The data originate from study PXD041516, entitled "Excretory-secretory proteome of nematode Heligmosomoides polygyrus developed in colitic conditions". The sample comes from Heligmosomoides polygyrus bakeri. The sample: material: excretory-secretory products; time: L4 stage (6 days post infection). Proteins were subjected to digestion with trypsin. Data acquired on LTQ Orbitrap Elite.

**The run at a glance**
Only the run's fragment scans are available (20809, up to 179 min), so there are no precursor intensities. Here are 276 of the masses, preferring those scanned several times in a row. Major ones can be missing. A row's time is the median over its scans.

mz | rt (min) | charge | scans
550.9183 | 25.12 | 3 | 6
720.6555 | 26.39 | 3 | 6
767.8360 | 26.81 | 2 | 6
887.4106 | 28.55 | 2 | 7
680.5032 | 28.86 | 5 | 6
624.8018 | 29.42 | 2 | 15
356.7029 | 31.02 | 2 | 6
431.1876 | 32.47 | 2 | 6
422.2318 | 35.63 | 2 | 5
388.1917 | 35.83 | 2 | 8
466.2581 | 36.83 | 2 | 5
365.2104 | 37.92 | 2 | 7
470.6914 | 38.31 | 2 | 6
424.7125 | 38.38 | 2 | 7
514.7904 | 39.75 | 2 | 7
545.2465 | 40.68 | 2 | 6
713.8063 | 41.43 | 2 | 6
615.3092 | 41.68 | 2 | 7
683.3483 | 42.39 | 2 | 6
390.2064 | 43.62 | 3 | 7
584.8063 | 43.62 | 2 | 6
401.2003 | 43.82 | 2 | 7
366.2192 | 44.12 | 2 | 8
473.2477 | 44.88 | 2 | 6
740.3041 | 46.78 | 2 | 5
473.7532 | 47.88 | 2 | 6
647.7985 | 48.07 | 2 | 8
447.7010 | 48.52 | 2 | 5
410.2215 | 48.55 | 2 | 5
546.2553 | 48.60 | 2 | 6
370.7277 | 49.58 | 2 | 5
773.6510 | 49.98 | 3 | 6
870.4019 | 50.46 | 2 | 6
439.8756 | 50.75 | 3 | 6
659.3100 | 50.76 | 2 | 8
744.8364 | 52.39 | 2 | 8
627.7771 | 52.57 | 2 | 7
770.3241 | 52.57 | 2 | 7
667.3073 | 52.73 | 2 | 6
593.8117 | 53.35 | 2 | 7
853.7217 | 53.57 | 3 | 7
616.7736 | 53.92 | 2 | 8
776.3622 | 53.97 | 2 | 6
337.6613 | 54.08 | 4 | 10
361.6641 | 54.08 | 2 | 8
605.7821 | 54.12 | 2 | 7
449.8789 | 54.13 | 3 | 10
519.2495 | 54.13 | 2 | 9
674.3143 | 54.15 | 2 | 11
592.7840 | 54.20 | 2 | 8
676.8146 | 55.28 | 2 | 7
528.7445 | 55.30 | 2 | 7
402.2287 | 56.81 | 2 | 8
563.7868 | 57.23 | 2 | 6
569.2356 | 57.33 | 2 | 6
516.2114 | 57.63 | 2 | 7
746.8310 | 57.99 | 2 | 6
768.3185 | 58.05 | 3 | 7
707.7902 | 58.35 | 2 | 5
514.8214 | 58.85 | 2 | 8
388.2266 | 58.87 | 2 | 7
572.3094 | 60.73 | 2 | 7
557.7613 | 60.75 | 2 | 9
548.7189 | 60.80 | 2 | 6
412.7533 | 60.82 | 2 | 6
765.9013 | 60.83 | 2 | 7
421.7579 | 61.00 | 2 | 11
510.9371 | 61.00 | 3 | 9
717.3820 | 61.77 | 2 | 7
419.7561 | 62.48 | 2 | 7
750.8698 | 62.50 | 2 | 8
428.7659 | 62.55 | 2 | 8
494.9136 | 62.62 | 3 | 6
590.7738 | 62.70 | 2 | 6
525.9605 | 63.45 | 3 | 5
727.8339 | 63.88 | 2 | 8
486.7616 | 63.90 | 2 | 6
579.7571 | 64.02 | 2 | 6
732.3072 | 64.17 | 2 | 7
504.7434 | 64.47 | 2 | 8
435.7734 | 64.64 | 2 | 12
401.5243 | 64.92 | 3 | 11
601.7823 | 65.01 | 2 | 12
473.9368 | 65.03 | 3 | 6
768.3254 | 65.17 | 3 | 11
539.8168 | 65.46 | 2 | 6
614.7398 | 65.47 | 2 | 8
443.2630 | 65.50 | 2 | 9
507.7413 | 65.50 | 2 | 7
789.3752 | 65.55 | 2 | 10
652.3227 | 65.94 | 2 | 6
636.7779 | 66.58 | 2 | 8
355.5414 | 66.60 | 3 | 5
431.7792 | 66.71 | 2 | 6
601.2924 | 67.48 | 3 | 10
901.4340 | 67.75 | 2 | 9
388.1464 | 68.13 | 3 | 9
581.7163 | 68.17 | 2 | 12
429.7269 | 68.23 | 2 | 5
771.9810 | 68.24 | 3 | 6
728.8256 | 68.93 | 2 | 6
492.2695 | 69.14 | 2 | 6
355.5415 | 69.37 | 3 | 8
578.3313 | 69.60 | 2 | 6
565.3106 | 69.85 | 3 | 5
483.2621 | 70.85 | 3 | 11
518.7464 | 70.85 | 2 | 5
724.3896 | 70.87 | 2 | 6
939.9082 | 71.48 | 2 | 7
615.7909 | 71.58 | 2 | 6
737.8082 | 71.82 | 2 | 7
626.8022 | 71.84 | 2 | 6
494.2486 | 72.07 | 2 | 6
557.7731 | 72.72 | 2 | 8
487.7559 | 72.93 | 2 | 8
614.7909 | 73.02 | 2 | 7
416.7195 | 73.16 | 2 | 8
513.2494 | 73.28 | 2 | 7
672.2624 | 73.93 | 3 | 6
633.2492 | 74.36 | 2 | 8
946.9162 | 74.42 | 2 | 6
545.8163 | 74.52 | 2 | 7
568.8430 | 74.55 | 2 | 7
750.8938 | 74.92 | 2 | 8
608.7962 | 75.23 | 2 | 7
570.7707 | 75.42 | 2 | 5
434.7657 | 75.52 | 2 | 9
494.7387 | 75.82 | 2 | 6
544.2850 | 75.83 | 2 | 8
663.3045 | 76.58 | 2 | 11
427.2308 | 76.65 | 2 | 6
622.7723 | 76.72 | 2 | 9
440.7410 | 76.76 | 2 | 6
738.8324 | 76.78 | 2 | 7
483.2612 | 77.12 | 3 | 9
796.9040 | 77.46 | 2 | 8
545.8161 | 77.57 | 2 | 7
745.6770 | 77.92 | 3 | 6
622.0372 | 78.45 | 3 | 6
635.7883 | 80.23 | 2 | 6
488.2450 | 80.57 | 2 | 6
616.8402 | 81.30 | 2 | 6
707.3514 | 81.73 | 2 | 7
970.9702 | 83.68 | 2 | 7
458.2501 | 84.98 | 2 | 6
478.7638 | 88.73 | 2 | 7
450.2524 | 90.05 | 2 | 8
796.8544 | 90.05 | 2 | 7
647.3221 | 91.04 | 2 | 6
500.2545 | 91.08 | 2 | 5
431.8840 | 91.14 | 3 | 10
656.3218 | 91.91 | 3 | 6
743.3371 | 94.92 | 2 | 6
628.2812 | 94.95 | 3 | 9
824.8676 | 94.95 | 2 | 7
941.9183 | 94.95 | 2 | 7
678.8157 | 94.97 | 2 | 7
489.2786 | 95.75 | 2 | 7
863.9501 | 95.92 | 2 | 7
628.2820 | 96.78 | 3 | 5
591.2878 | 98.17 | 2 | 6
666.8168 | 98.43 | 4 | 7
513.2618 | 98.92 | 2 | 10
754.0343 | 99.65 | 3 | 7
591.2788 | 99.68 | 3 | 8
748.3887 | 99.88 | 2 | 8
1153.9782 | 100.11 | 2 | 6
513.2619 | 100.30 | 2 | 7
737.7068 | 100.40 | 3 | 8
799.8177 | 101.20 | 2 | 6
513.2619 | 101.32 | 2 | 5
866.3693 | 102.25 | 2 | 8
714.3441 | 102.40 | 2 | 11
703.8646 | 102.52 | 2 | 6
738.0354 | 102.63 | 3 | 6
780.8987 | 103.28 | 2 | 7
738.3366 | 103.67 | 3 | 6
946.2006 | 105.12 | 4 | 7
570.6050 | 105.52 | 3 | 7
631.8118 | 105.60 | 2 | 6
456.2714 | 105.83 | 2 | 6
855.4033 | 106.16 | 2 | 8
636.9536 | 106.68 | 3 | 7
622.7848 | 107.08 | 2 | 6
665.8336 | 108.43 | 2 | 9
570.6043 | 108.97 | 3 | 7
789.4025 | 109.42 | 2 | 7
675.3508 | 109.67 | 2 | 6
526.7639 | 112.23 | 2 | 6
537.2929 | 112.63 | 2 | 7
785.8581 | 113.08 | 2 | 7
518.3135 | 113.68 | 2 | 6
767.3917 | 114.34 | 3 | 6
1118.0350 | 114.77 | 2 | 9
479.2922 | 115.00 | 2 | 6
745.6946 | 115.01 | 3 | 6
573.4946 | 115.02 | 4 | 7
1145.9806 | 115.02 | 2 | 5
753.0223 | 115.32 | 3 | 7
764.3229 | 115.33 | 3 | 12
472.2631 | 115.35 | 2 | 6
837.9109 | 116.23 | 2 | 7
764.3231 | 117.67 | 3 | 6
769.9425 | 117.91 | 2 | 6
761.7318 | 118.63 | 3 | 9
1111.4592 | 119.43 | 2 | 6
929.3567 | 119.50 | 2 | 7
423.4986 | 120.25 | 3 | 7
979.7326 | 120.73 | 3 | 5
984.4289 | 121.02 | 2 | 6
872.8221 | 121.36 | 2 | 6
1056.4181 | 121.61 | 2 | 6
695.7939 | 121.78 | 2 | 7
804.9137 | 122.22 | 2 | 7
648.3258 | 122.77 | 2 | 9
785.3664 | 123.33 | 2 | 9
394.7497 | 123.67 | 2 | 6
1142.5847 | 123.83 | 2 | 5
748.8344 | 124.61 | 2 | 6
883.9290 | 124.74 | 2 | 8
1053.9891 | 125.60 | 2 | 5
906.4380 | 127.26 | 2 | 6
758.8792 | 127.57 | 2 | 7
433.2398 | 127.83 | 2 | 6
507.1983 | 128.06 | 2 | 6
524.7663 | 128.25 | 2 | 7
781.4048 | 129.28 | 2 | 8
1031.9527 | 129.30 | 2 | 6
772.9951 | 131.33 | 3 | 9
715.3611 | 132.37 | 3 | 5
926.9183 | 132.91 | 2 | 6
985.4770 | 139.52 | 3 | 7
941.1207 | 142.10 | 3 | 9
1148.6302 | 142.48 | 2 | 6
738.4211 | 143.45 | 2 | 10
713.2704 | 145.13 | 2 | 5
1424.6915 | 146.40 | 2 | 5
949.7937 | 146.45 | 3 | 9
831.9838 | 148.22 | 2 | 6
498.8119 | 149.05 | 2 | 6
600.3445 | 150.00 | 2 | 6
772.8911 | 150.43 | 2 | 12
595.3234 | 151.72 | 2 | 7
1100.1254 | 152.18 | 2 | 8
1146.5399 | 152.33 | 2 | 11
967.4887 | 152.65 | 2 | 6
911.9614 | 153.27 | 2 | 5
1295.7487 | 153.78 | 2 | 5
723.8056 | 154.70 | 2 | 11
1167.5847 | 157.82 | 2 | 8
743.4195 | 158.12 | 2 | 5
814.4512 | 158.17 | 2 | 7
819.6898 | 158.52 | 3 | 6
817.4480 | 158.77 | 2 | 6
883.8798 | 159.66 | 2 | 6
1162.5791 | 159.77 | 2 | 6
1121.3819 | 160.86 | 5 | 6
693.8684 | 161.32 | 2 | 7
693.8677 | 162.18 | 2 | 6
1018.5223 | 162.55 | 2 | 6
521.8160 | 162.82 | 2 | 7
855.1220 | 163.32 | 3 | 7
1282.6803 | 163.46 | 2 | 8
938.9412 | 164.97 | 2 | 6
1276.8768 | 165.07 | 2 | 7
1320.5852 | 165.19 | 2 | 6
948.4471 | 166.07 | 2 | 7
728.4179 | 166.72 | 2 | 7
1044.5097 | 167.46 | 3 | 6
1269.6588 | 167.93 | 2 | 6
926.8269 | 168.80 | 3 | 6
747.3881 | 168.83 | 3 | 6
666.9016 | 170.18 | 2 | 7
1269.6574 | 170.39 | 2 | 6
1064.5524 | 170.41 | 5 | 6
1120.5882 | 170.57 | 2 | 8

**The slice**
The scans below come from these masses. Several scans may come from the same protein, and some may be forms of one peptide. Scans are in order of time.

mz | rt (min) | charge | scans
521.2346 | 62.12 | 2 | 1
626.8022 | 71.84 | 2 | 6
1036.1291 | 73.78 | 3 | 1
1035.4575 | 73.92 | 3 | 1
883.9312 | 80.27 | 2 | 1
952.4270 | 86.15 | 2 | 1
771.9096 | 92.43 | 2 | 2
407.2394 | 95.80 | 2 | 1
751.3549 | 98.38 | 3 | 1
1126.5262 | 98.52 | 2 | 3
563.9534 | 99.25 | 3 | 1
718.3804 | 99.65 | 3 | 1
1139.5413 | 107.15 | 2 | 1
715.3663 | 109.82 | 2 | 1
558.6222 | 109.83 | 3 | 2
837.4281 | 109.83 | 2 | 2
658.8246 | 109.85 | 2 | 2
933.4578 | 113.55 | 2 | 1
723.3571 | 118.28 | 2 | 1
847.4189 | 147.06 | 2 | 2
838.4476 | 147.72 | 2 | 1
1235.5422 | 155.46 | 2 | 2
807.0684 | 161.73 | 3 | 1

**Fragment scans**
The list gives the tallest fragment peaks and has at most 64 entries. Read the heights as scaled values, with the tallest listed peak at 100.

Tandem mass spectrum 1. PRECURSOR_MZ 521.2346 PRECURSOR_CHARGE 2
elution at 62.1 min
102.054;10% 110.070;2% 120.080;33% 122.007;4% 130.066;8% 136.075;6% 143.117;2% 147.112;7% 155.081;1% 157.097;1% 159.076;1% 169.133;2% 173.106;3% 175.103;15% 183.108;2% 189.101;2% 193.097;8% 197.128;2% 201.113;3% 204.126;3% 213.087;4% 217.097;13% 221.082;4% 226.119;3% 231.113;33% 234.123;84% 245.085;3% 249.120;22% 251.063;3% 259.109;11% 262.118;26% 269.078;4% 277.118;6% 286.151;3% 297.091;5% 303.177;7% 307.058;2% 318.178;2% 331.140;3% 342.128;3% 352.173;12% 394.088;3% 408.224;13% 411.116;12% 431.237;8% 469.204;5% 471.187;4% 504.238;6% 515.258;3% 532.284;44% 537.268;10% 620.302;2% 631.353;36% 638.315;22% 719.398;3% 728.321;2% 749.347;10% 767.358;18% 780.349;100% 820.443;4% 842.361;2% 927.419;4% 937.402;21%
Annotated peaks: y2+ +QR = 303.177, y3+ +Q = 431.237, y4+ +T = 532.284, y5+ +V = 631.353, y6+ +C[Methylthio] = 780.349, y7+ +F = 927.419, b2+ +NF = 262.118, b3+ +C[Methylthio] = 411.116, y2-NH3+ = 286.151, y4-NH3+ = 515.258, b3-NH3+ = 394.088, a2+ = 234.123, imm. F = 120.080
Rank 1: NFC[Methylthio]VTQQR
Confidence: 0.99
From: Enolase (HPBE_LOCUS19274, A0A183GB30)

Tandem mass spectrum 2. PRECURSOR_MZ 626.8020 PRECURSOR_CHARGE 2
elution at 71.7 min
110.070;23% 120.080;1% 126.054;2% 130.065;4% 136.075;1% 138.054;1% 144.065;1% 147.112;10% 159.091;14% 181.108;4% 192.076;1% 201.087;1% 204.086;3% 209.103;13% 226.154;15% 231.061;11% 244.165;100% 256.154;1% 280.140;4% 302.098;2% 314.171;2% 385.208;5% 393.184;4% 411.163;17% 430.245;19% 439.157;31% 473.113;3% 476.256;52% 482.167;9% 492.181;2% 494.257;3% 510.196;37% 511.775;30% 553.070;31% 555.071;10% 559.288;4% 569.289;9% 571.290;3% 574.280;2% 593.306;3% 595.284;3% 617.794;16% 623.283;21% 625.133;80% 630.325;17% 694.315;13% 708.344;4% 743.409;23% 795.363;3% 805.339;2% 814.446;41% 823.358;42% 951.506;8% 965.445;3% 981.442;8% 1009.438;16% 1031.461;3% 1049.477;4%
Annotated peaks: none made
Rank 1: unidentified

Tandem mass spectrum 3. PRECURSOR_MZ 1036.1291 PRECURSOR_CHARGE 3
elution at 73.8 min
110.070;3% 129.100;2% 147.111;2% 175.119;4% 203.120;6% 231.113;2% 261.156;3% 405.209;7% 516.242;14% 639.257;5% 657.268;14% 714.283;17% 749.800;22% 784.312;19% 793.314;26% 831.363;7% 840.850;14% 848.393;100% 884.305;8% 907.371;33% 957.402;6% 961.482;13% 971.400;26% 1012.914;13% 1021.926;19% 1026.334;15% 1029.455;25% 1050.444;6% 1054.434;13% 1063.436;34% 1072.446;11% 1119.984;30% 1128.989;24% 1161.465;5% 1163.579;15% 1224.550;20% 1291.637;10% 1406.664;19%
Annotated peaks: y1+ +K = 147.111, y2+ +N = 261.156, y4+ +GS = 405.209, y8+ = 848.393, y9+ +I = 961.482, y11+ +TT = 1163.579, y12+ +Q = 1291.637, y13+ +D = 1406.664, y22++ = 1224.550, b2+ +MV = 231.113, b6+ = 657.268, b10+ = 1161.465, b12++ +HE = 714.283, b13++ +A = 749.800, b14++ +S = 793.314, b16++ +ID = 907.371, b17++ +Q = 971.400, b18++ +T = 1021.926, b19++ +T = 1072.446, b20++ +I = 1128.989, y8-NH3+ = 831.363, b6-H2O+ = 639.257, b14-H2O++ = 784.312, b15-H2O++ = 840.850, b18-H2O++ = 1012.914, b19-H2O++ = 1063.436, b20-H2O++ = 1119.984, a2+ = 203.120, prec-H2O+++ = 1029.455, imm. H = 110.070
Rank 1: MVDSSHPEYDHEASIDQTTIPSQMGSNK selected as M+2
Confidence: 0.99
From: Calponin-like protein OV9M (A0A183FUZ1)

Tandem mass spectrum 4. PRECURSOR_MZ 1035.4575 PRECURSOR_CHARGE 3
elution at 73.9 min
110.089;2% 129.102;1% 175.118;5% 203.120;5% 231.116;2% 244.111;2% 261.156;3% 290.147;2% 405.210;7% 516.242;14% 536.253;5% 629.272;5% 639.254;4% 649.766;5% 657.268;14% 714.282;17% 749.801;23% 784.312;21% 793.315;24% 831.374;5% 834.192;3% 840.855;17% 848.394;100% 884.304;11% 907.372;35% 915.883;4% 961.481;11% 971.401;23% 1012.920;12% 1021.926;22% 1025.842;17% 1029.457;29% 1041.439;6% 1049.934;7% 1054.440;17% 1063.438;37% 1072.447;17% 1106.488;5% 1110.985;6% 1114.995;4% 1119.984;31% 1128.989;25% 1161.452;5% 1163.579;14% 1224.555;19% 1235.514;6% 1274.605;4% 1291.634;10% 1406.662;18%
Annotated peaks: y2+ +NK = 261.156, y4+ +GS = 405.210, y5+ +M = 536.253, y8+ +PSQ = 848.394, y9+ +I = 961.481, y11+ +TT = 1163.579, y12+ +Q = 1291.634, y13+ +D = 1406.662, y22++ = 1224.555, b2+ +MV = 231.116, b6+ = 657.268, b10+ = 1161.452, b11++ +H = 649.766, b12++ +E = 714.282, b13++ +A = 749.801, b14++ +S = 793.315, b16++ +ID = 907.372, b17++ +Q = 971.401, b18++ +T = 1021.926, b19++ +T = 1072.447, b20++ +I = 1128.989, y1-H2O+ = 129.102, y8-NH3+ = 831.374, y12-NH3+ = 1274.605, b6-H2O+ = 639.254, b14-H2O++ = 784.312, b15-H2O++ = 840.855, b18-H2O++ = 1012.920, b19-H2O++ = 1063.438, b20-H2O++ = 1119.984, a2+ = 203.120, a6+ = 629.272, prec-H2O+++ = 1029.457
Rank 1: MVDSSHPEYDHEASIDQTTIPSQMGSNK
Confidence: 0.99
From: Calponin-like protein OV9M (A0A183FUZ1)

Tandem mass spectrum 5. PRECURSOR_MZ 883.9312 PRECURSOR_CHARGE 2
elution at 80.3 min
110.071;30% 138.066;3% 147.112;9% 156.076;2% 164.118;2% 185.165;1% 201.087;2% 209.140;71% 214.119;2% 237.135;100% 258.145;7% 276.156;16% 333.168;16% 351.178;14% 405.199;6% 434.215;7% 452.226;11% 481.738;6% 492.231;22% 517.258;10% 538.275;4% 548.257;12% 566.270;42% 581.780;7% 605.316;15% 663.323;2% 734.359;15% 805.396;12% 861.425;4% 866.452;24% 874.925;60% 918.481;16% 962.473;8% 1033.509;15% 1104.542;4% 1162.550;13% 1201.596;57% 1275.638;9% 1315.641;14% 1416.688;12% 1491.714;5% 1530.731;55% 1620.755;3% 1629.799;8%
Annotated peaks: y1+ +K = 147.112, y2+ +E = 276.156, y3+ +E = 405.199, y4+ +S = 492.231, y5+ +L = 605.316, y7+ +AE = 805.396, y8+ +L = 918.481, y10+ +AD = 1104.542, y11+ +P = 1201.596, y12+ +N = 1315.641, y13+ +T = 1416.688, y14+ +N = 1530.731, y15+ +V = 1629.799, b2+ +HV = 237.135, b3+ +N = 351.178, b4+ +T = 452.226, b5+ +N = 566.270, b6+ +P = 663.323, b7+ +A = 734.359, b9+ +DL = 962.473, b9++ = 481.738, b10+ +A = 1033.509, b10++ = 517.258, b11+ +E = 1162.550, b11++ = 581.780, b12+ +L = 1275.638, b14+ +SE = 1491.714, b15+ +E = 1620.755, y2-H2O+ = 258.145, b3-H2O+ = 333.168, b4-H2O+ = 434.215, b5-H2O+ = 548.257, a2+ = 209.140, a5+ = 538.275, prec-H2O++ = 874.925, internal AE = 201.087, internal VN = 214.119, imm. H = 110.071
Rank 1: HVNTNPADLAELSEEK
Confidence: 0.99
From: Calponin-like protein OV9M (A0A183FUZ1)

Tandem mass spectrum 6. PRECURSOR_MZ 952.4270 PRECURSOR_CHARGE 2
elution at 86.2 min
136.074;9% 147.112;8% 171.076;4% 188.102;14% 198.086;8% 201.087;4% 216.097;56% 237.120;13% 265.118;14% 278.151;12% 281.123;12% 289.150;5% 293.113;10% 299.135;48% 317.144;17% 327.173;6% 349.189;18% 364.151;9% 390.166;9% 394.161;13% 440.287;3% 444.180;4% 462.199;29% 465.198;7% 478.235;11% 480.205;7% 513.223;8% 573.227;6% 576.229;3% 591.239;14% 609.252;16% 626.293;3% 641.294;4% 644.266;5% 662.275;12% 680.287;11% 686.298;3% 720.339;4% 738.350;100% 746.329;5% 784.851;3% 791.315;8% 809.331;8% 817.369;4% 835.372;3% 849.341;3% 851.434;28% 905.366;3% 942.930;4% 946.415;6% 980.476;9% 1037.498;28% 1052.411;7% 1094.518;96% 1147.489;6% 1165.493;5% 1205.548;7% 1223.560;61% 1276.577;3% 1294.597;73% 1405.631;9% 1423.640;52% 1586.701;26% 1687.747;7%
Annotated peaks: y1+ +K = 147.112, y2+ +M = 278.151, y3+ +A = 349.189, y4+ +E = 478.235, y5+ +Y = 641.294, y6+ +P = 738.350, y7+ +L = 851.434, y8+ +E = 980.476, y9+ +G = 1037.498, y10+ +G = 1094.518, y11+ +E = 1223.560, y12+ +A = 1294.597, y13+ +E = 1423.640, y14+ +Y = 1586.701, y15+ +T = 1687.747, b2+ +NT = 216.097, b3+ +T = 317.144, b4+ +Y = 480.205, b5+ +E = 609.252, b6+ +A = 680.287, b7+ +E = 809.331, b10+ +GGE = 1052.411, b11+ +L = 1165.493, y6-H2O+ = 720.339, y11-H2O+ = 1205.548, y12-H2O+ = 1276.577, y13-H2O+ = 1405.631, y14-H2O++ = 784.851, y15-H2O++ = 835.372, b2-H2O+ = 198.086, b3-H2O+ = 299.135, b4-H2O+ = 462.199, b5-H2O+ = 591.239, b6-H2O+ = 662.275, b7-H2O+ = 791.315, b9-H2O+ = 905.366, b11-H2O+ = 1147.489, a2+ = 188.102, a3+ = 289.150, prec-H2O++ = 942.930, internal EA = 201.087, internal TY = 265.118, internal YE = 293.113, internal YEA = 364.151, internal PYE = 390.166, internal TYE = 394.161, internal TYEA = 465.198, imm. Y = 136.074
Rank 1: NTTYEAEGGELPYEAMK selected as M+1
Confidence: 0.99
From: Calponin-like protein OV9M (A0A183FUZ1)

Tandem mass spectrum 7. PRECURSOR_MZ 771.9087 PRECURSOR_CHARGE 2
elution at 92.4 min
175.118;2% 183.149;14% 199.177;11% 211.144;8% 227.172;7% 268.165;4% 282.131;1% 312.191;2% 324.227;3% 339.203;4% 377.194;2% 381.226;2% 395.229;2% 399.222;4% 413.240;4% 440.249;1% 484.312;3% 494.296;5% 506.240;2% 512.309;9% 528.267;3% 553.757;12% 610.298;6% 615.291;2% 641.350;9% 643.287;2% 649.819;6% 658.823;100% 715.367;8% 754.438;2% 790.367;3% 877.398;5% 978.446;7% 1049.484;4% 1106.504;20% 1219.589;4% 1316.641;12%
Annotated peaks: y1+ +R = 175.118, y3+ +AM = 377.194, y4+ +E = 506.240, y6+ +FH = 790.367, y7+ +S = 877.398, y8+ +T = 978.446, y9+ +A = 1049.484, y10+ +G = 1106.504, y10++ = 553.757, y11+ +I = 1219.589, y11++ = 610.298, y12+ +P = 1316.641, y12++ = 658.823, y13++ +L = 715.367, b2+ +IL = 227.172, b3+ +P = 324.227, y12-H2O++ = 649.819, internal LP-CO = 183.149, internal LP = 211.144, internal PIG = 268.165, internal PIGA = 339.203, internal PIGAT = 440.249
Rank 1: ILPIGATSFHEAMR
Confidence: 0.99
From: Enolase (HPBE_LOCUS19274, A0A183GB30)

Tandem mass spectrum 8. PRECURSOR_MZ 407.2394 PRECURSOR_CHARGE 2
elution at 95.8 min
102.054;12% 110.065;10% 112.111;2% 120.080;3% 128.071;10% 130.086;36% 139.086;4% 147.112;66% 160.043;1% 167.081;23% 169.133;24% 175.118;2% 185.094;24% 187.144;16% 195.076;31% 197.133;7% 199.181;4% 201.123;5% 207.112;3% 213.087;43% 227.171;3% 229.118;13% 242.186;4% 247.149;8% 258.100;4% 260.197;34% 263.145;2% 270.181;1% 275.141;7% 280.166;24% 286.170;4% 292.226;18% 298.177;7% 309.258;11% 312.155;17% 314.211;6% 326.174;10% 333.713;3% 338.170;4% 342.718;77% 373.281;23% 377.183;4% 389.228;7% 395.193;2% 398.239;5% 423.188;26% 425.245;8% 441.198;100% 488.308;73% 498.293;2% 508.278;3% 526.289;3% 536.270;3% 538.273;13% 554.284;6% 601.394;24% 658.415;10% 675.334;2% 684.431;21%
Annotated peaks: y1+ +K = 147.112, y2+ +L = 260.197, y3+ +L = 373.281, y4+ +D = 488.308, y5+ +L = 601.394, y6+ +G = 658.415, b2+ +[Delta:H(2)C(2)]-EG = 213.087, b3+ +L = 326.174, b4+ +D = 441.198, b5+ +L = 554.284, y1-NH3+ = 130.086, y2-H2O+ = 242.186, b2-H2O+ = 195.076, b4-H2O+ = 423.188, b5-H2O+ = 536.270, a1+ = 128.071, a2+ = 185.094, a3+ = 298.177, a5+ = 526.289, prec-H2O++ = 398.239, internal LD-CO = 201.123, internal LD = 229.118, imm. E = 102.054
Rank 1: [Delta:H(2)C(2)]-EGLDLLK
Confidence: 0.85
From: Enolase (HPBE_LOCUS19274, A0A183GB30)

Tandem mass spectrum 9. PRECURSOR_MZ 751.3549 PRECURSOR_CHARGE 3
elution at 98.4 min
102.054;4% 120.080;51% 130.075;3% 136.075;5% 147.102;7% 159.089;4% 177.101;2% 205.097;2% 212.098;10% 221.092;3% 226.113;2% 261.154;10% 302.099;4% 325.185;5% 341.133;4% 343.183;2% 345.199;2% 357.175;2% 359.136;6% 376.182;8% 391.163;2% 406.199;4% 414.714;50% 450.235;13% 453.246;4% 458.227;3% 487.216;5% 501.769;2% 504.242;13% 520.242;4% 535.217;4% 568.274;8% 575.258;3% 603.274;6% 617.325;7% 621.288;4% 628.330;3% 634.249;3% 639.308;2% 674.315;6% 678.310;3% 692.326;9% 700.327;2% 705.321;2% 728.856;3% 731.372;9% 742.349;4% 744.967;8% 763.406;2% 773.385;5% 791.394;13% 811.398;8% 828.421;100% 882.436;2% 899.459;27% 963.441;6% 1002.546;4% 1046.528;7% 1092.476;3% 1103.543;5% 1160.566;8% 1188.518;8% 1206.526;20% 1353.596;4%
Annotated peaks: y2+ +NK = 261.154, y3+ +D = 376.182, y4+ +Q = 504.242, y5+ +I = 617.325, y6+ +N = 731.372, y7+ +P = 828.421, y7++ = 414.714, y8+ +A = 899.459, y8++ = 450.235, y9+ +F = 1046.528, y10+ +G = 1103.543, y11+ +G = 1160.566, b2+ +YG = 221.092, b5+ +LDA = 520.242, b6+ +T = 621.288, b7+ +A = 692.326, b8+ +V = 791.394, b10+ +GD = 963.441, b11+ +E = 1092.476, b13+ +GG = 1206.526, b14+ +F = 1353.596, y4-NH3+ = 487.216, y7-NH3+ = 811.398, y7-NH3++ = 406.199, y8-NH3+ = 882.436, b6-H2O+ = 603.274, b7-H2O+ = 674.315, b8-H2O+ = 773.385, b13-H2O+ = 1188.518, internal GF-CO = 177.101, internal GF = 205.097, internal GDE = 302.099, internal PNI = 325.185, internal IQD = 357.175, internal EGGF = 391.163, internal PNIQ = 453.246, internal PNIQD = 568.274, imm. E = 102.054, imm. F = 120.080, imm. Y = 136.075
Rank 1: YGLDATAVGDEGGFAPNIQDNK
Confidence: 0.99
From: Enolase (HPBE_LOCUS19274, A0A183GB30)

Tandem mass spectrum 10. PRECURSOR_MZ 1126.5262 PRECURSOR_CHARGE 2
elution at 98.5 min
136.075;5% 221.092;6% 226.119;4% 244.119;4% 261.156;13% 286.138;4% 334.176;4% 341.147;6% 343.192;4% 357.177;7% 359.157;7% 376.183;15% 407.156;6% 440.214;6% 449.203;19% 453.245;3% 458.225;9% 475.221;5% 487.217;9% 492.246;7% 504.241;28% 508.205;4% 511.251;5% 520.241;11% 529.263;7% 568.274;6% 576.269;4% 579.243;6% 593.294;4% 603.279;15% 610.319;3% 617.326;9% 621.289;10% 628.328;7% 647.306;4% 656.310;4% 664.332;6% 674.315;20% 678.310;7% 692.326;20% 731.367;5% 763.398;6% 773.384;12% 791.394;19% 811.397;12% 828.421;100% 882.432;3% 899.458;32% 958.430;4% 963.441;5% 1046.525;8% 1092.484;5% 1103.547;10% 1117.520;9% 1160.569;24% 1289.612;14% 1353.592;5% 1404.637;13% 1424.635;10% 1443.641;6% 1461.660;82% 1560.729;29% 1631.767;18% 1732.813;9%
Same neutral mass as scan 9, at another charge and at about the same time. The peaks in common include that scan's y4+, y5+, y6+, y7+, y8+, y9+, y10+ and y11+.
Annotated peaks: y2+ +NK = 261.156, y3+ +D = 376.183, y4+ +Q = 504.241, y5+ +I = 617.326, y6+ +N = 731.367, y7+ +P = 828.421, y8+ +A = 899.458, y9+ +F = 1046.525, y10+ +G = 1103.547, y11+ +G = 1160.569, y12+ +E = 1289.612, y13+ +D = 1404.637, y14+ +G = 1461.660, y15+ +V = 1560.729, y16+ +A = 1631.767, y17+ +T = 1732.813, b2+ +YG = 221.092, b3+ +L = 334.176, b4+ +D = 449.203, b5+ +A = 520.241, b6+ +T = 621.289, b7+ +A = 692.326, b8+ +V = 791.394, b10+ +GD = 963.441, b11+ +E = 1092.484, b14+ +GGF = 1353.592, b15+ +A = 1424.635, y3-NH3+ = 359.157, y4-NH3+ = 487.217, y7-NH3+ = 811.397, y8-NH3+ = 882.432, y14-H2O+ = 1443.641, b6-H2O+ = 603.279, b7-H2O+ = 674.315, b8-H2O+ = 773.384, a5+ = 492.246, a6+ = 593.294, a7+ = 664.332, a8+ = 763.398, prec-H2O++ = 1117.520, internal GLD = 286.138, internal IQD = 357.177, internal PNIQ = 453.245, internal PNIQD = 568.274, imm. Y = 136.075
Rank 1: YGLDATAVGDEGGFAPNIQDNK
Confidence: 0.99
From: Enolase (HPBE_LOCUS19274, A0A183GB30)

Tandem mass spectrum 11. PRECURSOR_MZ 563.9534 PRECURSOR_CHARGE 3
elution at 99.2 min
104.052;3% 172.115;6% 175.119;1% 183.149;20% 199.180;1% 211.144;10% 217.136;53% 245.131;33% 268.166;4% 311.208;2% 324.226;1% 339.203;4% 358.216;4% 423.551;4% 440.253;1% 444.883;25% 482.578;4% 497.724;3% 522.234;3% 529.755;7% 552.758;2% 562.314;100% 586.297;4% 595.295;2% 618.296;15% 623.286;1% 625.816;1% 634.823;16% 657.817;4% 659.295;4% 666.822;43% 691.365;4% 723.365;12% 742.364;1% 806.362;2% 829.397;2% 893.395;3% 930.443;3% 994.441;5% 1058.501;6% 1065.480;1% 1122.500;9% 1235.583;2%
Annotated peaks: y1+ +R = 175.119, y4+ +EAM[Oxidation] = 522.234, y5+ +H = 659.295, y6+ +F = 806.362, y7+ +S = 893.395, y8+ +T = 994.441, y8++ = 497.724, y9+ +A = 1065.480, y10+ +G = 1122.500, y11+ +I = 1235.583, y11++ = 618.296, y12++ +P = 666.822, y12+++ = 444.883, y13++ +L = 723.365, y13+++ = 482.578, b2+ +MI = 245.131, b3+ +L = 358.216, y5-CH4SO+ = 595.295, y6-CH4SO+ = 742.364, y7-CH4SO+ = 829.397, y8-CH4SO+ = 930.443, y10-CH4SO+ = 1058.501, y11-CH4SO++ = 586.297, y12-CH4SO++ = 634.823, y12-H2O++ = 657.817, y13-CH4SO++ = 691.365, a2+ = 217.136, internal LP-CO = 183.149, internal LP = 211.144, internal PIG = 268.166, internal ILP = 324.226, internal PIGA = 339.203, internal PIGAT = 440.253, imm. M = 104.052
Rank 1: MILPIGATSFHEAM[Oxidation]R
Confidence: 0.99
From: Enolase (HPBE_LOCUS19274, A0A183GB30)

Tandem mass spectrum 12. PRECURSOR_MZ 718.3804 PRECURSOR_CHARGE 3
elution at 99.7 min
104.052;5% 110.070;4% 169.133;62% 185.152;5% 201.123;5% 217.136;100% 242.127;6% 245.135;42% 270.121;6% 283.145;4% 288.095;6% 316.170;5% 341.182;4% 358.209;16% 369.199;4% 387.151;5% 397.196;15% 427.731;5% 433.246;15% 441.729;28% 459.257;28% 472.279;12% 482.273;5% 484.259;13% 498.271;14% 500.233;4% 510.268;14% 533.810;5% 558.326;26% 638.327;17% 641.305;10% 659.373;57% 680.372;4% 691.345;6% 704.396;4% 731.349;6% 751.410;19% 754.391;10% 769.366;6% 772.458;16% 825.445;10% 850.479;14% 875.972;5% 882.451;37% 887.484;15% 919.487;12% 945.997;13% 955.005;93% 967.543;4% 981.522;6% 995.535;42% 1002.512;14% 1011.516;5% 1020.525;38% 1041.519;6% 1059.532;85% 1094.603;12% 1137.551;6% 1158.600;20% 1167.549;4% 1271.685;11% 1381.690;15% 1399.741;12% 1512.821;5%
Annotated peaks: y3+ +NPK = 358.209, y4+ +T = 459.257, y5+ +V = 558.326, y6+ +T = 659.373, y7+ +L = 772.458, y8+ +D = 887.484, y9+ +D = 1002.512, y10+ +G = 1059.532, y11+ +V = 1158.600, y12+ +L = 1271.685, y13+ +Q = 1399.741, y14+ +I = 1512.821, y15++ +H = 825.445, y16++ +T = 875.972, y17++ +S = 919.487, y18++ +A = 955.005, y19++ +M = 1020.525, b2+ +LM = 245.135, b3+ +A = 316.170, b6+ +STH = 641.305, b7+ +I = 754.391, b8+ +Q = 882.451, b8++ = 441.729, b9+ +L = 995.535, b9++ = 498.271, b10+ +V = 1094.603, b13+ +GDD = 1381.690, b13++ = 691.345, y3-NH3+ = 341.182, y10-H2O+ = 1041.519, y18-H2O++ = 945.997, y19-H2O++ = 1011.516, a2+ = 217.136, a9+ = 967.543, internal TV = 201.123, internal VGDD = 387.151, imm. M = 104.052, imm. H = 110.070
Rank 1: LMASTHIQLVGDDLTVTNPK
Confidence: 0.99
From: Enolase (HPBE_LOCUS19274, A0A183GB30)

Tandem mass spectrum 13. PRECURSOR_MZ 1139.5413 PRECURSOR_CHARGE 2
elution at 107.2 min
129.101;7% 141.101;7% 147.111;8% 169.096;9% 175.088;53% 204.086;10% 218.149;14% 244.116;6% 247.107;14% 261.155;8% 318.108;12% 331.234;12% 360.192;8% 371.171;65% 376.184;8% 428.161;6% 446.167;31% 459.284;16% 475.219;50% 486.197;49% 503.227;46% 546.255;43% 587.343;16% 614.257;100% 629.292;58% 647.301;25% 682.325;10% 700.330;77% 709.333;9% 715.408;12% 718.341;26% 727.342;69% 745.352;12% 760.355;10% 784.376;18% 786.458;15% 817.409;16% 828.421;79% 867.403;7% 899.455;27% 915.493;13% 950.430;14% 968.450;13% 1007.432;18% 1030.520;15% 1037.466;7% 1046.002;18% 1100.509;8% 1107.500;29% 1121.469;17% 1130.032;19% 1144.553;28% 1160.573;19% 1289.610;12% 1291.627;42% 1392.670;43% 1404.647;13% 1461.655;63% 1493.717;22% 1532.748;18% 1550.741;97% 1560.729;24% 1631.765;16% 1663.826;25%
Relative to scan 9, this peptide measures about 26.03 Da heavier. Shared peaks include scan 9's y2+, y3+, y7+, y8+ and y11+. Moved by the same mass: that scan's b5+ to 546.255, b6+ to 647.301, b7+ to 718.341, b8+ to 817.409.
Annotated peaks: y1+ +K = 147.111, y2+ +N = 261.155, y3+ +D = 376.184, y7+ = 828.421, y8+ +A = 899.455, y11+ +GGF = 1160.573, y12+ +E = 1289.610, y13+ +D = 1404.647, y14+ +G = 1461.655, y15+ +V = 1560.729, y16+ +A = 1631.765, b2+ +[Delta:H(2)C(2)]-YG = 247.107, b3+ +L = 360.192, b4+ +D = 475.219, b5+ +A = 546.255, b6+ +T = 647.301, b7+ +A = 718.341, b8+ +V = 817.409, y1-H2O+ = 129.101, b6-H2O+ = 629.292, b7-H2O+ = 700.330
Rank 1: [Delta:H(2)C(2)]-YGLDATAVGDEGGFAPNIQDNK
Confidence: 0.85
From: Enolase (HPBE_LOCUS19274, A0A183GB30)

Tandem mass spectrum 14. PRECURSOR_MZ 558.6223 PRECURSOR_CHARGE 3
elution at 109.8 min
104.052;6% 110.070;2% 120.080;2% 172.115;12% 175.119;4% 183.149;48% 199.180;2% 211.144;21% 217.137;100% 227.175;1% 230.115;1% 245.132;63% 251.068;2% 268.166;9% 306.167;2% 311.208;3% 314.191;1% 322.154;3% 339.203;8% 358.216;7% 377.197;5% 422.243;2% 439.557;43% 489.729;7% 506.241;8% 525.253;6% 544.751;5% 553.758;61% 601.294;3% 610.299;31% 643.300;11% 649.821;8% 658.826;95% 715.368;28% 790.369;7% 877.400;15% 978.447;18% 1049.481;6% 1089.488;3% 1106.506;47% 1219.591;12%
Relative to scan 11, the neutral mass is about 15.99 Da lighter. Shared peaks include scan 11's b2+, b3+ and y1+. Moved by the same mass: scan 11's y4+ to 506.241, y5+ to 643.300, y6+ to 790.369, y7+ to 877.400, y8+ to 978.447.
Annotated peaks: y1+ +R = 175.119, y3+ +AM = 377.197, y4+ +E = 506.241, y5+ +H = 643.300, y5++ = 322.154, y6+ +F = 790.369, y7+ +S = 877.400, y8+ +T = 978.447, y8++ = 489.729, y9+ +A = 1049.481, y10+ +G = 1106.506, y10++ = 553.758, y11+ +I = 1219.591, y11++ = 610.299, y12++ +P = 658.826, y13++ +L = 715.368, b2+ +MI = 245.132, b3+ +L = 358.216, y10-NH3+ = 1089.488, y10-H2O++ = 544.751, y11-H2O++ = 601.294, y12-H2O++ = 649.821, a2+ = 217.137, internal LP-CO = 183.149, internal IL-CO = 199.180, internal LP = 211.144, internal IL = 227.175, internal GAT = 230.115, internal PIG = 268.166, internal PIGA = 339.203, imm. M = 104.052, imm. H = 110.070, imm. F = 120.080
Rank 1: MILPIGATSFHEAMR
Confidence: 0.99
From: Enolase (HPBE_LOCUS19274, A0A183GB30)

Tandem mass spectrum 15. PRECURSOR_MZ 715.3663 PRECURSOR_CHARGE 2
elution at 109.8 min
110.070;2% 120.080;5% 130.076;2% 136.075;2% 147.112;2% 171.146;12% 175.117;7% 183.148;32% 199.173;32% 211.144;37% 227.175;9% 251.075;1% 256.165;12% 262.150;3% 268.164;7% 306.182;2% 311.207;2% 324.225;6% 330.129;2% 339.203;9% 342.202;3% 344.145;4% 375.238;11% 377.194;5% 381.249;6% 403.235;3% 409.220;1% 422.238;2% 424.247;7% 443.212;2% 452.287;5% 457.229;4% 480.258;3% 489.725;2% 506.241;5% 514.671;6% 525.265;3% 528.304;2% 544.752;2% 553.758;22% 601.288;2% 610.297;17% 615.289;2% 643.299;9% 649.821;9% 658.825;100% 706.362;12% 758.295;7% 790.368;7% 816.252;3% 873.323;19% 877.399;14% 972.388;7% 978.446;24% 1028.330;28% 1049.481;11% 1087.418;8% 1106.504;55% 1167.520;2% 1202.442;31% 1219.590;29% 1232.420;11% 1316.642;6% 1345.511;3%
Against scan 7, the neutral mass is about 113.08 Da lighter. Shared peaks include that scan's y8+, y9+, y10+, y10++, y11+, y11++, y12+ and y12++. Shifted by that mass: that scan's b3+ to 211.144 (b2+ here).
Annotated peaks: y1+ +R = 175.117, y3+ +AM = 377.194, y4+ +E = 506.241, y5+ +H = 643.299, y6+ +F = 790.368, y7+ +S = 877.399, y8+ +T = 978.446, y8++ = 489.725, y9+ +A = 1049.481, y10+ +G = 1106.504, y10++ = 553.758, y11+ +I = 1219.590, y11++ = 610.297, y12+ +P = 1316.642, y12++ = 658.825, b2+ +LP = 211.144, b3+ +I = 324.225, b4+ +G = 381.249, b5+ +A = 452.287, y10-H2O++ = 544.752, y11-H2O++ = 601.288, y12-H2O++ = 649.821, a2+ = 183.148, prec-H2O++ = 706.362, internal PIG = 268.164, internal PIGA = 339.203, imm. H = 110.070, imm. F = 120.080
Rank 1: LPIGATSFHEAMR
Confidence: 0.99
From: Enolase (HPBE_LOCUS19274, A0A183GB30)

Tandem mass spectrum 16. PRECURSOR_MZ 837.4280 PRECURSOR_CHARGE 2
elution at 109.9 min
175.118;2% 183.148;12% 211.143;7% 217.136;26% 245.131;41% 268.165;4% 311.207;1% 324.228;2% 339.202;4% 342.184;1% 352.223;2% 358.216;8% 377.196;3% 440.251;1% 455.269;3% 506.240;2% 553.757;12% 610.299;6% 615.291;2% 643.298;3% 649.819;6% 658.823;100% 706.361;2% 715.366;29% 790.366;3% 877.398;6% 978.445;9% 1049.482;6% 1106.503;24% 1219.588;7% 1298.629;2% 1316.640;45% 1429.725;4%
The same neutral mass as scan 14, in a different charge state and at about the same time. Recurring here: that scan's y8+, y9+, y10+, y10++, y11+, y11++, y12++ and y13++.
Annotated peaks: y1+ +R = 175.118, y3+ +AM = 377.196, y4+ +E = 506.240, y5+ +H = 643.298, y6+ +F = 790.366, y7+ +S = 877.398, y8+ +T = 978.445, y9+ +A = 1049.482, y10+ +G = 1106.503, y10++ = 553.757, y11+ +I = 1219.588, y11++ = 610.299, y12+ +P = 1316.640, y12++ = 658.823, y13+ +L = 1429.725, y13++ = 715.366, b2+ +MI = 245.131, b3+ +L = 358.216, b4+ +P = 455.269, y12-H2O+ = 1298.629, y12-H2O++ = 649.819, y13-H2O++ = 706.361, a2+ = 217.136, internal LP-CO = 183.148, internal LP = 211.143, internal PIG = 268.165, internal ILP = 324.228, internal PIGA = 339.202, internal PIGAT = 440.251
Rank 1: MILPIGATSFHEAMR
Confidence: 0.99
From: Enolase (HPBE_LOCUS19274, A0A183GB30)

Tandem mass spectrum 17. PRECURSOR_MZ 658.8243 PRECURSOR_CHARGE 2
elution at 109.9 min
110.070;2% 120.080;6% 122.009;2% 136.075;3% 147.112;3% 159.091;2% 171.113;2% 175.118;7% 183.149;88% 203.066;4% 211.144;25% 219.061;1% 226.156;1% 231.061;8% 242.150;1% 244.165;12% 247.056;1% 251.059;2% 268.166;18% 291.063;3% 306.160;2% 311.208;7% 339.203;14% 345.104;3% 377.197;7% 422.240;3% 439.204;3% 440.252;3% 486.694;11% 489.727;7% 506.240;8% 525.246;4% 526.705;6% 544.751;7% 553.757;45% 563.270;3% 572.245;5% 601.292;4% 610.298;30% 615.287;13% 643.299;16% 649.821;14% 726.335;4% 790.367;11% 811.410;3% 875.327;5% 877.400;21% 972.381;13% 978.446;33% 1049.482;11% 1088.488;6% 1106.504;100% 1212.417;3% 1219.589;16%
Against scan 15, the neutral mass is about 113.08 Da lighter. Recurring here: scan 15's y7+, y8+, y8++, y9+, y10+, y10++, y11+ and y11++. Moved by the same mass: that scan's b3+ to 211.144 (b2+ here), b4+ to 268.166 (b3+ here), b5+ to 339.203 (b4+ here).
Annotated peaks: y1+ +R = 175.118, y2+ +M = 306.160, y3+ +A = 377.197, y4+ +E = 506.240, y5+ +H = 643.299, y6+ +F = 790.367, y7+ +S = 877.400, y7++ = 439.204, y8+ +T = 978.446, y8++ = 489.727, y9+ +A = 1049.482, y9++ = 525.246, y10+ +G = 1106.504, y10++ = 553.757, y11+ +I = 1219.589, y11++ = 610.298, b2+ +PI = 211.144, b3+ +G = 268.166, b4+ +A = 339.203, b5+ +T = 440.252, b8+ +SFH = 811.410, y10-H2O+ = 1088.488, y10-H2O++ = 544.751, y11-H2O++ = 601.292, b5-H2O+ = 422.240, a2+ = 183.149, a4+ = 311.208, prec-H2O++ = 649.821, internal IG = 171.113, internal IGA = 242.150, imm. H = 110.070, imm. F = 120.080
Rank 1: PIGATSFHEAMR
Confidence: 0.99
From: Enolase (HPBE_LOCUS19274, A0A183GB30)

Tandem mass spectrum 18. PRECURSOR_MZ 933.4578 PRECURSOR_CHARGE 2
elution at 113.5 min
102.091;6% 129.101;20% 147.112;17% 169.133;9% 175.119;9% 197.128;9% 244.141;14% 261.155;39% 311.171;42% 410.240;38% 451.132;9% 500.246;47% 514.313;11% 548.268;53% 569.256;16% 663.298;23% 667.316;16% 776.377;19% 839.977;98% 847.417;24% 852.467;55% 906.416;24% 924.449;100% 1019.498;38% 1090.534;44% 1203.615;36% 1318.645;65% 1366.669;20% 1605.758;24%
Annotated peaks: y1+ +K = 147.112, y2+ +N = 261.155, y5+ +GTE = 548.268, y6+ +D = 663.298, y7+ +L = 776.377, y8+ +A = 847.417, y12+ = 1366.669, b4+ = 500.246, b7+ +QFM = 906.416, b8+ +L = 1019.498, b9+ +A = 1090.534, b10+ +L = 1203.615, b11+ +D = 1318.645, b14+ +GTE = 1605.758, y1-H2O+ = 129.101, a2+ = 244.141, prec-H2O++ = 924.449
Rank 1: RDIDQFMLALDGTENK
Confidence: 0.99
From: Enolase (HPBE_LOCUS19274, A0A183GB30)

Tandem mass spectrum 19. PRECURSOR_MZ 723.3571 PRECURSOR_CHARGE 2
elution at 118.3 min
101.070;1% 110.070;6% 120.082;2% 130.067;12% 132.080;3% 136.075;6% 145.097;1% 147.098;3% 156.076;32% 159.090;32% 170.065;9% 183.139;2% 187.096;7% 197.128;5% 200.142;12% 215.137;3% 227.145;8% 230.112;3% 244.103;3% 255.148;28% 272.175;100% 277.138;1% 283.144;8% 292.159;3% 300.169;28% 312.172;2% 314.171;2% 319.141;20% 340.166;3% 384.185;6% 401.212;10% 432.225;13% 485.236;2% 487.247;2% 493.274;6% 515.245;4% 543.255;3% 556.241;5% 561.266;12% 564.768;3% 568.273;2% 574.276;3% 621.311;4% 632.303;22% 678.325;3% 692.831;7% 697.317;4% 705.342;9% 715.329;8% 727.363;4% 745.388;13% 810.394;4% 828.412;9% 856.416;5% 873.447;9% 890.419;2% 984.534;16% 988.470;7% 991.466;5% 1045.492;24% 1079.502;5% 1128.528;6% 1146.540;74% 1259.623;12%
Annotated peaks: y1+ +H = 156.076, y2+ +Y = 319.141, y3+ +L = 432.225, y4+ +E = 561.266, y5+ +A = 632.303, y6+ +L = 745.388, y7+ +Q = 873.447, y8+ +D = 988.470, y9+ +G = 1045.492, y10+ +T = 1146.540, y11+ +L = 1259.623, b2+ +WL = 300.169, b3+ +T = 401.212, y4-H2O+ = 543.255, y7-NH3+ = 856.416, y10-H2O+ = 1128.528, y10-H2O++ = 564.768, y11-H2O++ = 621.311, a2+ = 272.175, internal LT-H2O = 197.128, internal LT = 215.137, internal LAE = 314.171, imm. Q = 101.070, imm. H = 110.070, imm. Y = 136.075, imm. W = 159.090
Rank 1: WLTGDQLAELYH
Confidence: 0.99
From: Enolase (HPBE_LOCUS19274, A0A183GB30)

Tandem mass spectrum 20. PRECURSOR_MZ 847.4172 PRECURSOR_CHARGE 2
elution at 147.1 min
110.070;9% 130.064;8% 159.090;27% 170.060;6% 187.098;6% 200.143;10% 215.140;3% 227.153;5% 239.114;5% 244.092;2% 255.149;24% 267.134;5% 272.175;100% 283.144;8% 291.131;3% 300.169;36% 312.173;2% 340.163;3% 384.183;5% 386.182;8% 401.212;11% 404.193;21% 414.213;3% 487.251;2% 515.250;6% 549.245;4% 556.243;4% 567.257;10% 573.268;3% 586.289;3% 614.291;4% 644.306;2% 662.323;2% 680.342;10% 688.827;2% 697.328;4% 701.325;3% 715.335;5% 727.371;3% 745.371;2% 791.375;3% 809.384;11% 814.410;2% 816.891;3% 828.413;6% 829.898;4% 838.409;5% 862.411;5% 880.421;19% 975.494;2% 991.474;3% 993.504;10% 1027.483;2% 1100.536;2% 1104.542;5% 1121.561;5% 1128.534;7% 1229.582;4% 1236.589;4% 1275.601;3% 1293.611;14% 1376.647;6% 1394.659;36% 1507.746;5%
Relative to scan 19, the neutral mass is about 248.12 Da heavier. Recurring here: scan 19's b2+. Moved by the same mass: that scan's y1+ to 404.193 (y3+ here), y2+ to 567.257 (y4+ here), y3+ to 680.342 (y5+ here), y4+ to 809.384 (y6+ here), y5+ to 880.421 (y7+ here).
Annotated peaks: y2+ +TF = 267.134, y3+ +H = 404.193, y4+ +Y = 567.257, y5+ +L = 680.342, y6+ +E = 809.384, y7+ +A = 880.421, y8+ +L = 993.504, y9+ +Q = 1121.561, y10+ +D = 1236.589, y11+ +G = 1293.611, y12+ +T = 1394.659, y13+ +L = 1507.746, b2+ +WL = 300.169, b5+ +TGD = 573.268, b6+ +Q = 701.325, b7+ +L = 814.410, y3-H2O+ = 386.182, y4-H2O+ = 549.245, y5-H2O+ = 662.323, y6-H2O+ = 791.375, y7-H2O+ = 862.411, y8-H2O+ = 975.494, y9-NH3+ = 1104.542, y11-H2O+ = 1275.601, y12-H2O+ = 1376.647, y12-H2O++ = 688.827, y13-H2O++ = 745.371, a2+ = 272.175, prec-H2O++ = 838.409, internal LT = 215.140, internal HT = 239.114, internal DQ = 244.092, internal LYH = 414.213, imm. H = 110.070, imm. W = 159.090
Rank 1: WLTGDQLAELYHTF
Confidence: 0.99
From: Enolase (HPBE_LOCUS19274, A0A183GB30)

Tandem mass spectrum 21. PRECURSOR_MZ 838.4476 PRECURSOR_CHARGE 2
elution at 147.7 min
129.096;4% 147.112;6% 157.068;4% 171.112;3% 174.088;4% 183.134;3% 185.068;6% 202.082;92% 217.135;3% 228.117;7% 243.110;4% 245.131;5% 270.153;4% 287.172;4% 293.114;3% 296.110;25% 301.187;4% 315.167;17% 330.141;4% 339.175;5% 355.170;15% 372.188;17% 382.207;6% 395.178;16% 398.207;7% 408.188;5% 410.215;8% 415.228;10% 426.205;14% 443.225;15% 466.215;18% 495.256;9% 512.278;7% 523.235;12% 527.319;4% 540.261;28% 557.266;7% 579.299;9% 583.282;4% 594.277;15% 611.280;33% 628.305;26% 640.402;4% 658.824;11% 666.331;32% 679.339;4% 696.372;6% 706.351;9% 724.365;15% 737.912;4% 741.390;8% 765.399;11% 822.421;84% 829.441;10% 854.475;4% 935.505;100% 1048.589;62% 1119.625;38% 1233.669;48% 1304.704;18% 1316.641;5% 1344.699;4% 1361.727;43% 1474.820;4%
Annotated peaks: y1+ +K = 147.112, y2+ +C[Methylthio] = 296.110, y3+ +V = 395.178, y4+ +A = 466.215, y5+ +L = 579.299, y6+ +S = 666.331, y7+ +V = 765.399, y8+ +G = 822.421, y9+ +L = 935.505, y10+ +I = 1048.589, y11+ +A = 1119.625, y12+ +N = 1233.669, y13+ +A = 1304.704, y14+ +G = 1361.727, y15+ +L = 1474.820, y15++ = 737.912, b2+ +SN = 202.082, b3+ +L = 315.167, b4+ +G = 372.188, b5+ +A = 443.225, b6+ +N = 557.266, b7+ +A = 628.305, b8+ +I = 741.390, b9+ +L = 854.475, y14-NH3+ = 1344.699, b7-NH3+ = 611.280, b8-NH3+ = 724.365, a2+ = 174.088, a3+ = 287.172, a5+ = 415.228, prec-H2O++ = 829.441, internal LG = 171.112, internal GAN = 243.110
Rank 1: SNLGANAILGVSLAVC[Methylthio]K
Confidence: 0.99
From: Enolase (HPBE_LOCUS19274, A0A183GB30)

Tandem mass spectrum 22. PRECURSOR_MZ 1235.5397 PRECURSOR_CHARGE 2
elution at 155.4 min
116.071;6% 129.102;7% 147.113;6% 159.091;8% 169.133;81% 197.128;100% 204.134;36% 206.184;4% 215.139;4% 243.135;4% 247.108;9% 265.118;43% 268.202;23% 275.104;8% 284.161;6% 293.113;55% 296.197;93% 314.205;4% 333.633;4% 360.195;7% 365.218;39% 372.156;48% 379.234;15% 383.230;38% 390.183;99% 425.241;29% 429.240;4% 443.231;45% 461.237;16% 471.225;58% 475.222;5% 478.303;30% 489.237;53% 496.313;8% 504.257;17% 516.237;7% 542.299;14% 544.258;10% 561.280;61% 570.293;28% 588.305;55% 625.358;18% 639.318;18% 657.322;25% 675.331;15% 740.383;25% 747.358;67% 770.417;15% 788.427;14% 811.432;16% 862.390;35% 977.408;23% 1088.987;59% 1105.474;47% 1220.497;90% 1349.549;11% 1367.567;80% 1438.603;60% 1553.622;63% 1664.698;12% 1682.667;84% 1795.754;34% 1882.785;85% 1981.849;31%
Annotated peaks: y1+ +K = 147.113, y2+ +G = 204.134, y4+ +NW = 504.257, y5+ +G = 561.280, y6+ +W = 747.358, y7+ +D = 862.390, y8+ +D = 977.408, y9+ +Q = 1105.474, y10+ +D = 1220.497, y11+ +F = 1367.567, y12+ +A = 1438.603, y13+ +D = 1553.622, y14+ +E = 1682.667, y15+ +I = 1795.754, y16+ +S = 1882.785, y17+ +V = 1981.849, b2+ +EY = 293.113, b4+ +PV = 489.237, b5+ +V = 588.305, b6+ +S = 675.331, b7+ +I = 788.427, y1-H2O+ = 129.102, y5-NH3+ = 544.258, y11-H2O+ = 1349.549, b2-H2O+ = 275.104, b3-H2O+ = 372.156, b4-H2O+ = 471.225, b5-H2O+ = 570.293, b6-H2O+ = 657.322, b7-H2O+ = 770.417, a2+ = 265.118, a4+ = 461.237, internal PV-CO = 169.133, internal PV = 197.128, internal IE-CO = 215.139, internal IE = 243.135, internal PVV = 296.197, internal YPV = 360.195, internal PVVS = 383.230, internal PVVSI = 496.313, internal PVVSIE = 625.358, imm. W = 159.091
Rank 1: EYPVVSIEDAFDQDDWGNWGK
Confidence: 0.99
From: Enolase (HPBE_LOCUS19274, A0A183GB30)

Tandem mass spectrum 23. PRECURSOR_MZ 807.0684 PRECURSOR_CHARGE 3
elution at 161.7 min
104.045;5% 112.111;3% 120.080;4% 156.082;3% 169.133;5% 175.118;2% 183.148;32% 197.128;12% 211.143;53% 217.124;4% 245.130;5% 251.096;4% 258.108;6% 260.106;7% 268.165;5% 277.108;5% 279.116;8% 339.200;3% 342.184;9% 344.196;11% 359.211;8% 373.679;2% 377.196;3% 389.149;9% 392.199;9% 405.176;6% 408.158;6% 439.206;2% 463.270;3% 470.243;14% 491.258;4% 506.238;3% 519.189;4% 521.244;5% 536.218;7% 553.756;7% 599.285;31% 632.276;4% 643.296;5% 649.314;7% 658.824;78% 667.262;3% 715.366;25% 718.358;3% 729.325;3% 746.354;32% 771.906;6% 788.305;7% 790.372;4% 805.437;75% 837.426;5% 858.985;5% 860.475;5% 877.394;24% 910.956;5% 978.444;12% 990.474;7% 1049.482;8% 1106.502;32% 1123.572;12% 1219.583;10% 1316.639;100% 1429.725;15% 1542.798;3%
Relative to scan 14, the neutral mass is about 745.34 Da heavier. Recurring here: scan 14's y6+, y8+, y9+, y10+, y10++, y11+, y12++ and y13++. Shifted by that mass: that scan's b2+ to 990.474 (b8+ here).
Annotated peaks: y1+ +R = 175.118, y3+ +AM = 377.196, y4+ +E = 506.238, y5+ +H = 643.296, y6+ +F = 790.372, y7++ +S = 439.206, y8+ +T = 978.444, y9+ +A = 1049.482, y10+ +G = 1106.502, y10++ = 553.756, y11+ +I = 1219.583, y12+ +P = 1316.639, y12++ = 658.824, y13+ +L = 1429.725, y13++ = 715.366, y14++ +I = 771.906, y15++ +M = 837.426, y16++ +F = 910.956, b2+ +[Delta:H(2)C(2)]-LA = 211.143, b3+ +M = 342.184, b4+ +Q = 470.243, b5+ +E = 599.285, b6+ +F = 746.354, b7+ +M = 877.394, b8+ +I = 990.474, b14+ = 1542.798, b6-NH3+ = 729.325, a1+ = 112.111, a2+ = 183.148, a6+ = 718.358, internal MI = 245.130, internal QE = 258.108, internal MQ = 260.106, internal PIG = 268.165, internal FM = 279.116, internal PIGA = 339.200, internal MQE = 389.149, internal FMI = 392.199, internal QEF = 405.176, internal EFM = 408.158, internal EFMI = 521.244, internal MQEF = 536.218, imm. F = 120.080
Rank 1: [Delta:H(2)C(2)]-LAMQEFMILPIGATSFHEAMR
Confidence: 0.90
From: Enolase (HPBE_LOCUS19274, A0A183GB30)

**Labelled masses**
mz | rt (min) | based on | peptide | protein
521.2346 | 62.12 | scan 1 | NFC[Methylthio]VTQQR | Enolase (A0A183GB30)
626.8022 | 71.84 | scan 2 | unassigned | -
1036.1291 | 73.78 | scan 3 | MVDSSHPEYDHEASIDQTTIPSQMGSNK selected as M+2 | Calponin-like protein OV9M (A0A183FUZ1)
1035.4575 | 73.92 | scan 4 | MVDSSHPEYDHEASIDQTTIPSQMGSNK | Calponin-like protein OV9M (A0A183FUZ1)
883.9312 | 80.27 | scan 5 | HVNTNPADLAELSEEK | Calponin-like protein OV9M (A0A183FUZ1)
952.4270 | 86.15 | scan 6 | NTTYEAEGGELPYEAMK selected as M+1 | Calponin-like protein OV9M (A0A183FUZ1)
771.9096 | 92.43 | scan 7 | ILPIGATSFHEAMR | Enolase (A0A183GB30)
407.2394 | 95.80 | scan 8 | [Delta:H(2)C(2)]-EGLDLLK | Enolase (A0A183GB30)
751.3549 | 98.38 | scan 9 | YGLDATAVGDEGGFAPNIQDNK | Enolase (A0A183GB30)
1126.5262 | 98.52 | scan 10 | YGLDATAVGDEGGFAPNIQDNK | Enolase (A0A183GB30)
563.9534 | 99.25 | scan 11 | MILPIGATSFHEAM[Oxidation]R | Enolase (A0A183GB30)
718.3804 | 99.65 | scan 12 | LMASTHIQLVGDDLTVTNPK | Enolase (A0A183GB30)
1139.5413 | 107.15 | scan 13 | [Delta:H(2)C(2)]-YGLDATAVGDEGGFAPNIQDNK | Enolase (A0A183GB30)
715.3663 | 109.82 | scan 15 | LPIGATSFHEAMR | Enolase (A0A183GB30)
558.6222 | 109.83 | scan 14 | MILPIGATSFHEAMR | Enolase (A0A183GB30)
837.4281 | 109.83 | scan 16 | MILPIGATSFHEAMR | Enolase (A0A183GB30)
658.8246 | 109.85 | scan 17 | PIGATSFHEAMR | Enolase (A0A183GB30)
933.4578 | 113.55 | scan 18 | RDIDQFMLALDGTENK | Enolase (A0A183GB30)
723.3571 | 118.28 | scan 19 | WLTGDQLAELYH | Enolase (A0A183GB30)
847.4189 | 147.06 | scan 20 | WLTGDQLAELYHTF | Enolase (A0A183GB30)
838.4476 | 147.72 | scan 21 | SNLGANAILGVSLAVC[Methylthio]K | Enolase (A0A183GB30)
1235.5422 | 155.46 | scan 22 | EYPVVSIEDAFDQDDWGNWGK | Enolase (A0A183GB30)
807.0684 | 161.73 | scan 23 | [Delta:H(2)C(2)]-LAMQEFMILPIGATSFHEAMR | Enolase (A0A183GB30)

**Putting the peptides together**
- Scans 1, 7, 8, 9, 10, 11, 12, 13, 14, 15, 16, 17, 18, 19, 20, 21, 22 and 23: 14 peptides of Enolase (HPBE_LOCUS19274, A0A183GB30). These scans cover residues 81-120, 163-183, 200-228, 240-253 and 256-296 of its 402 residues.
- Scans 3, 4, 5 and 6: 3 peptides of Calponin-like protein OV9M (A0A183FUZ1). These scans cover residues 115-130, 212-239 and 295-311 of its 441 residues.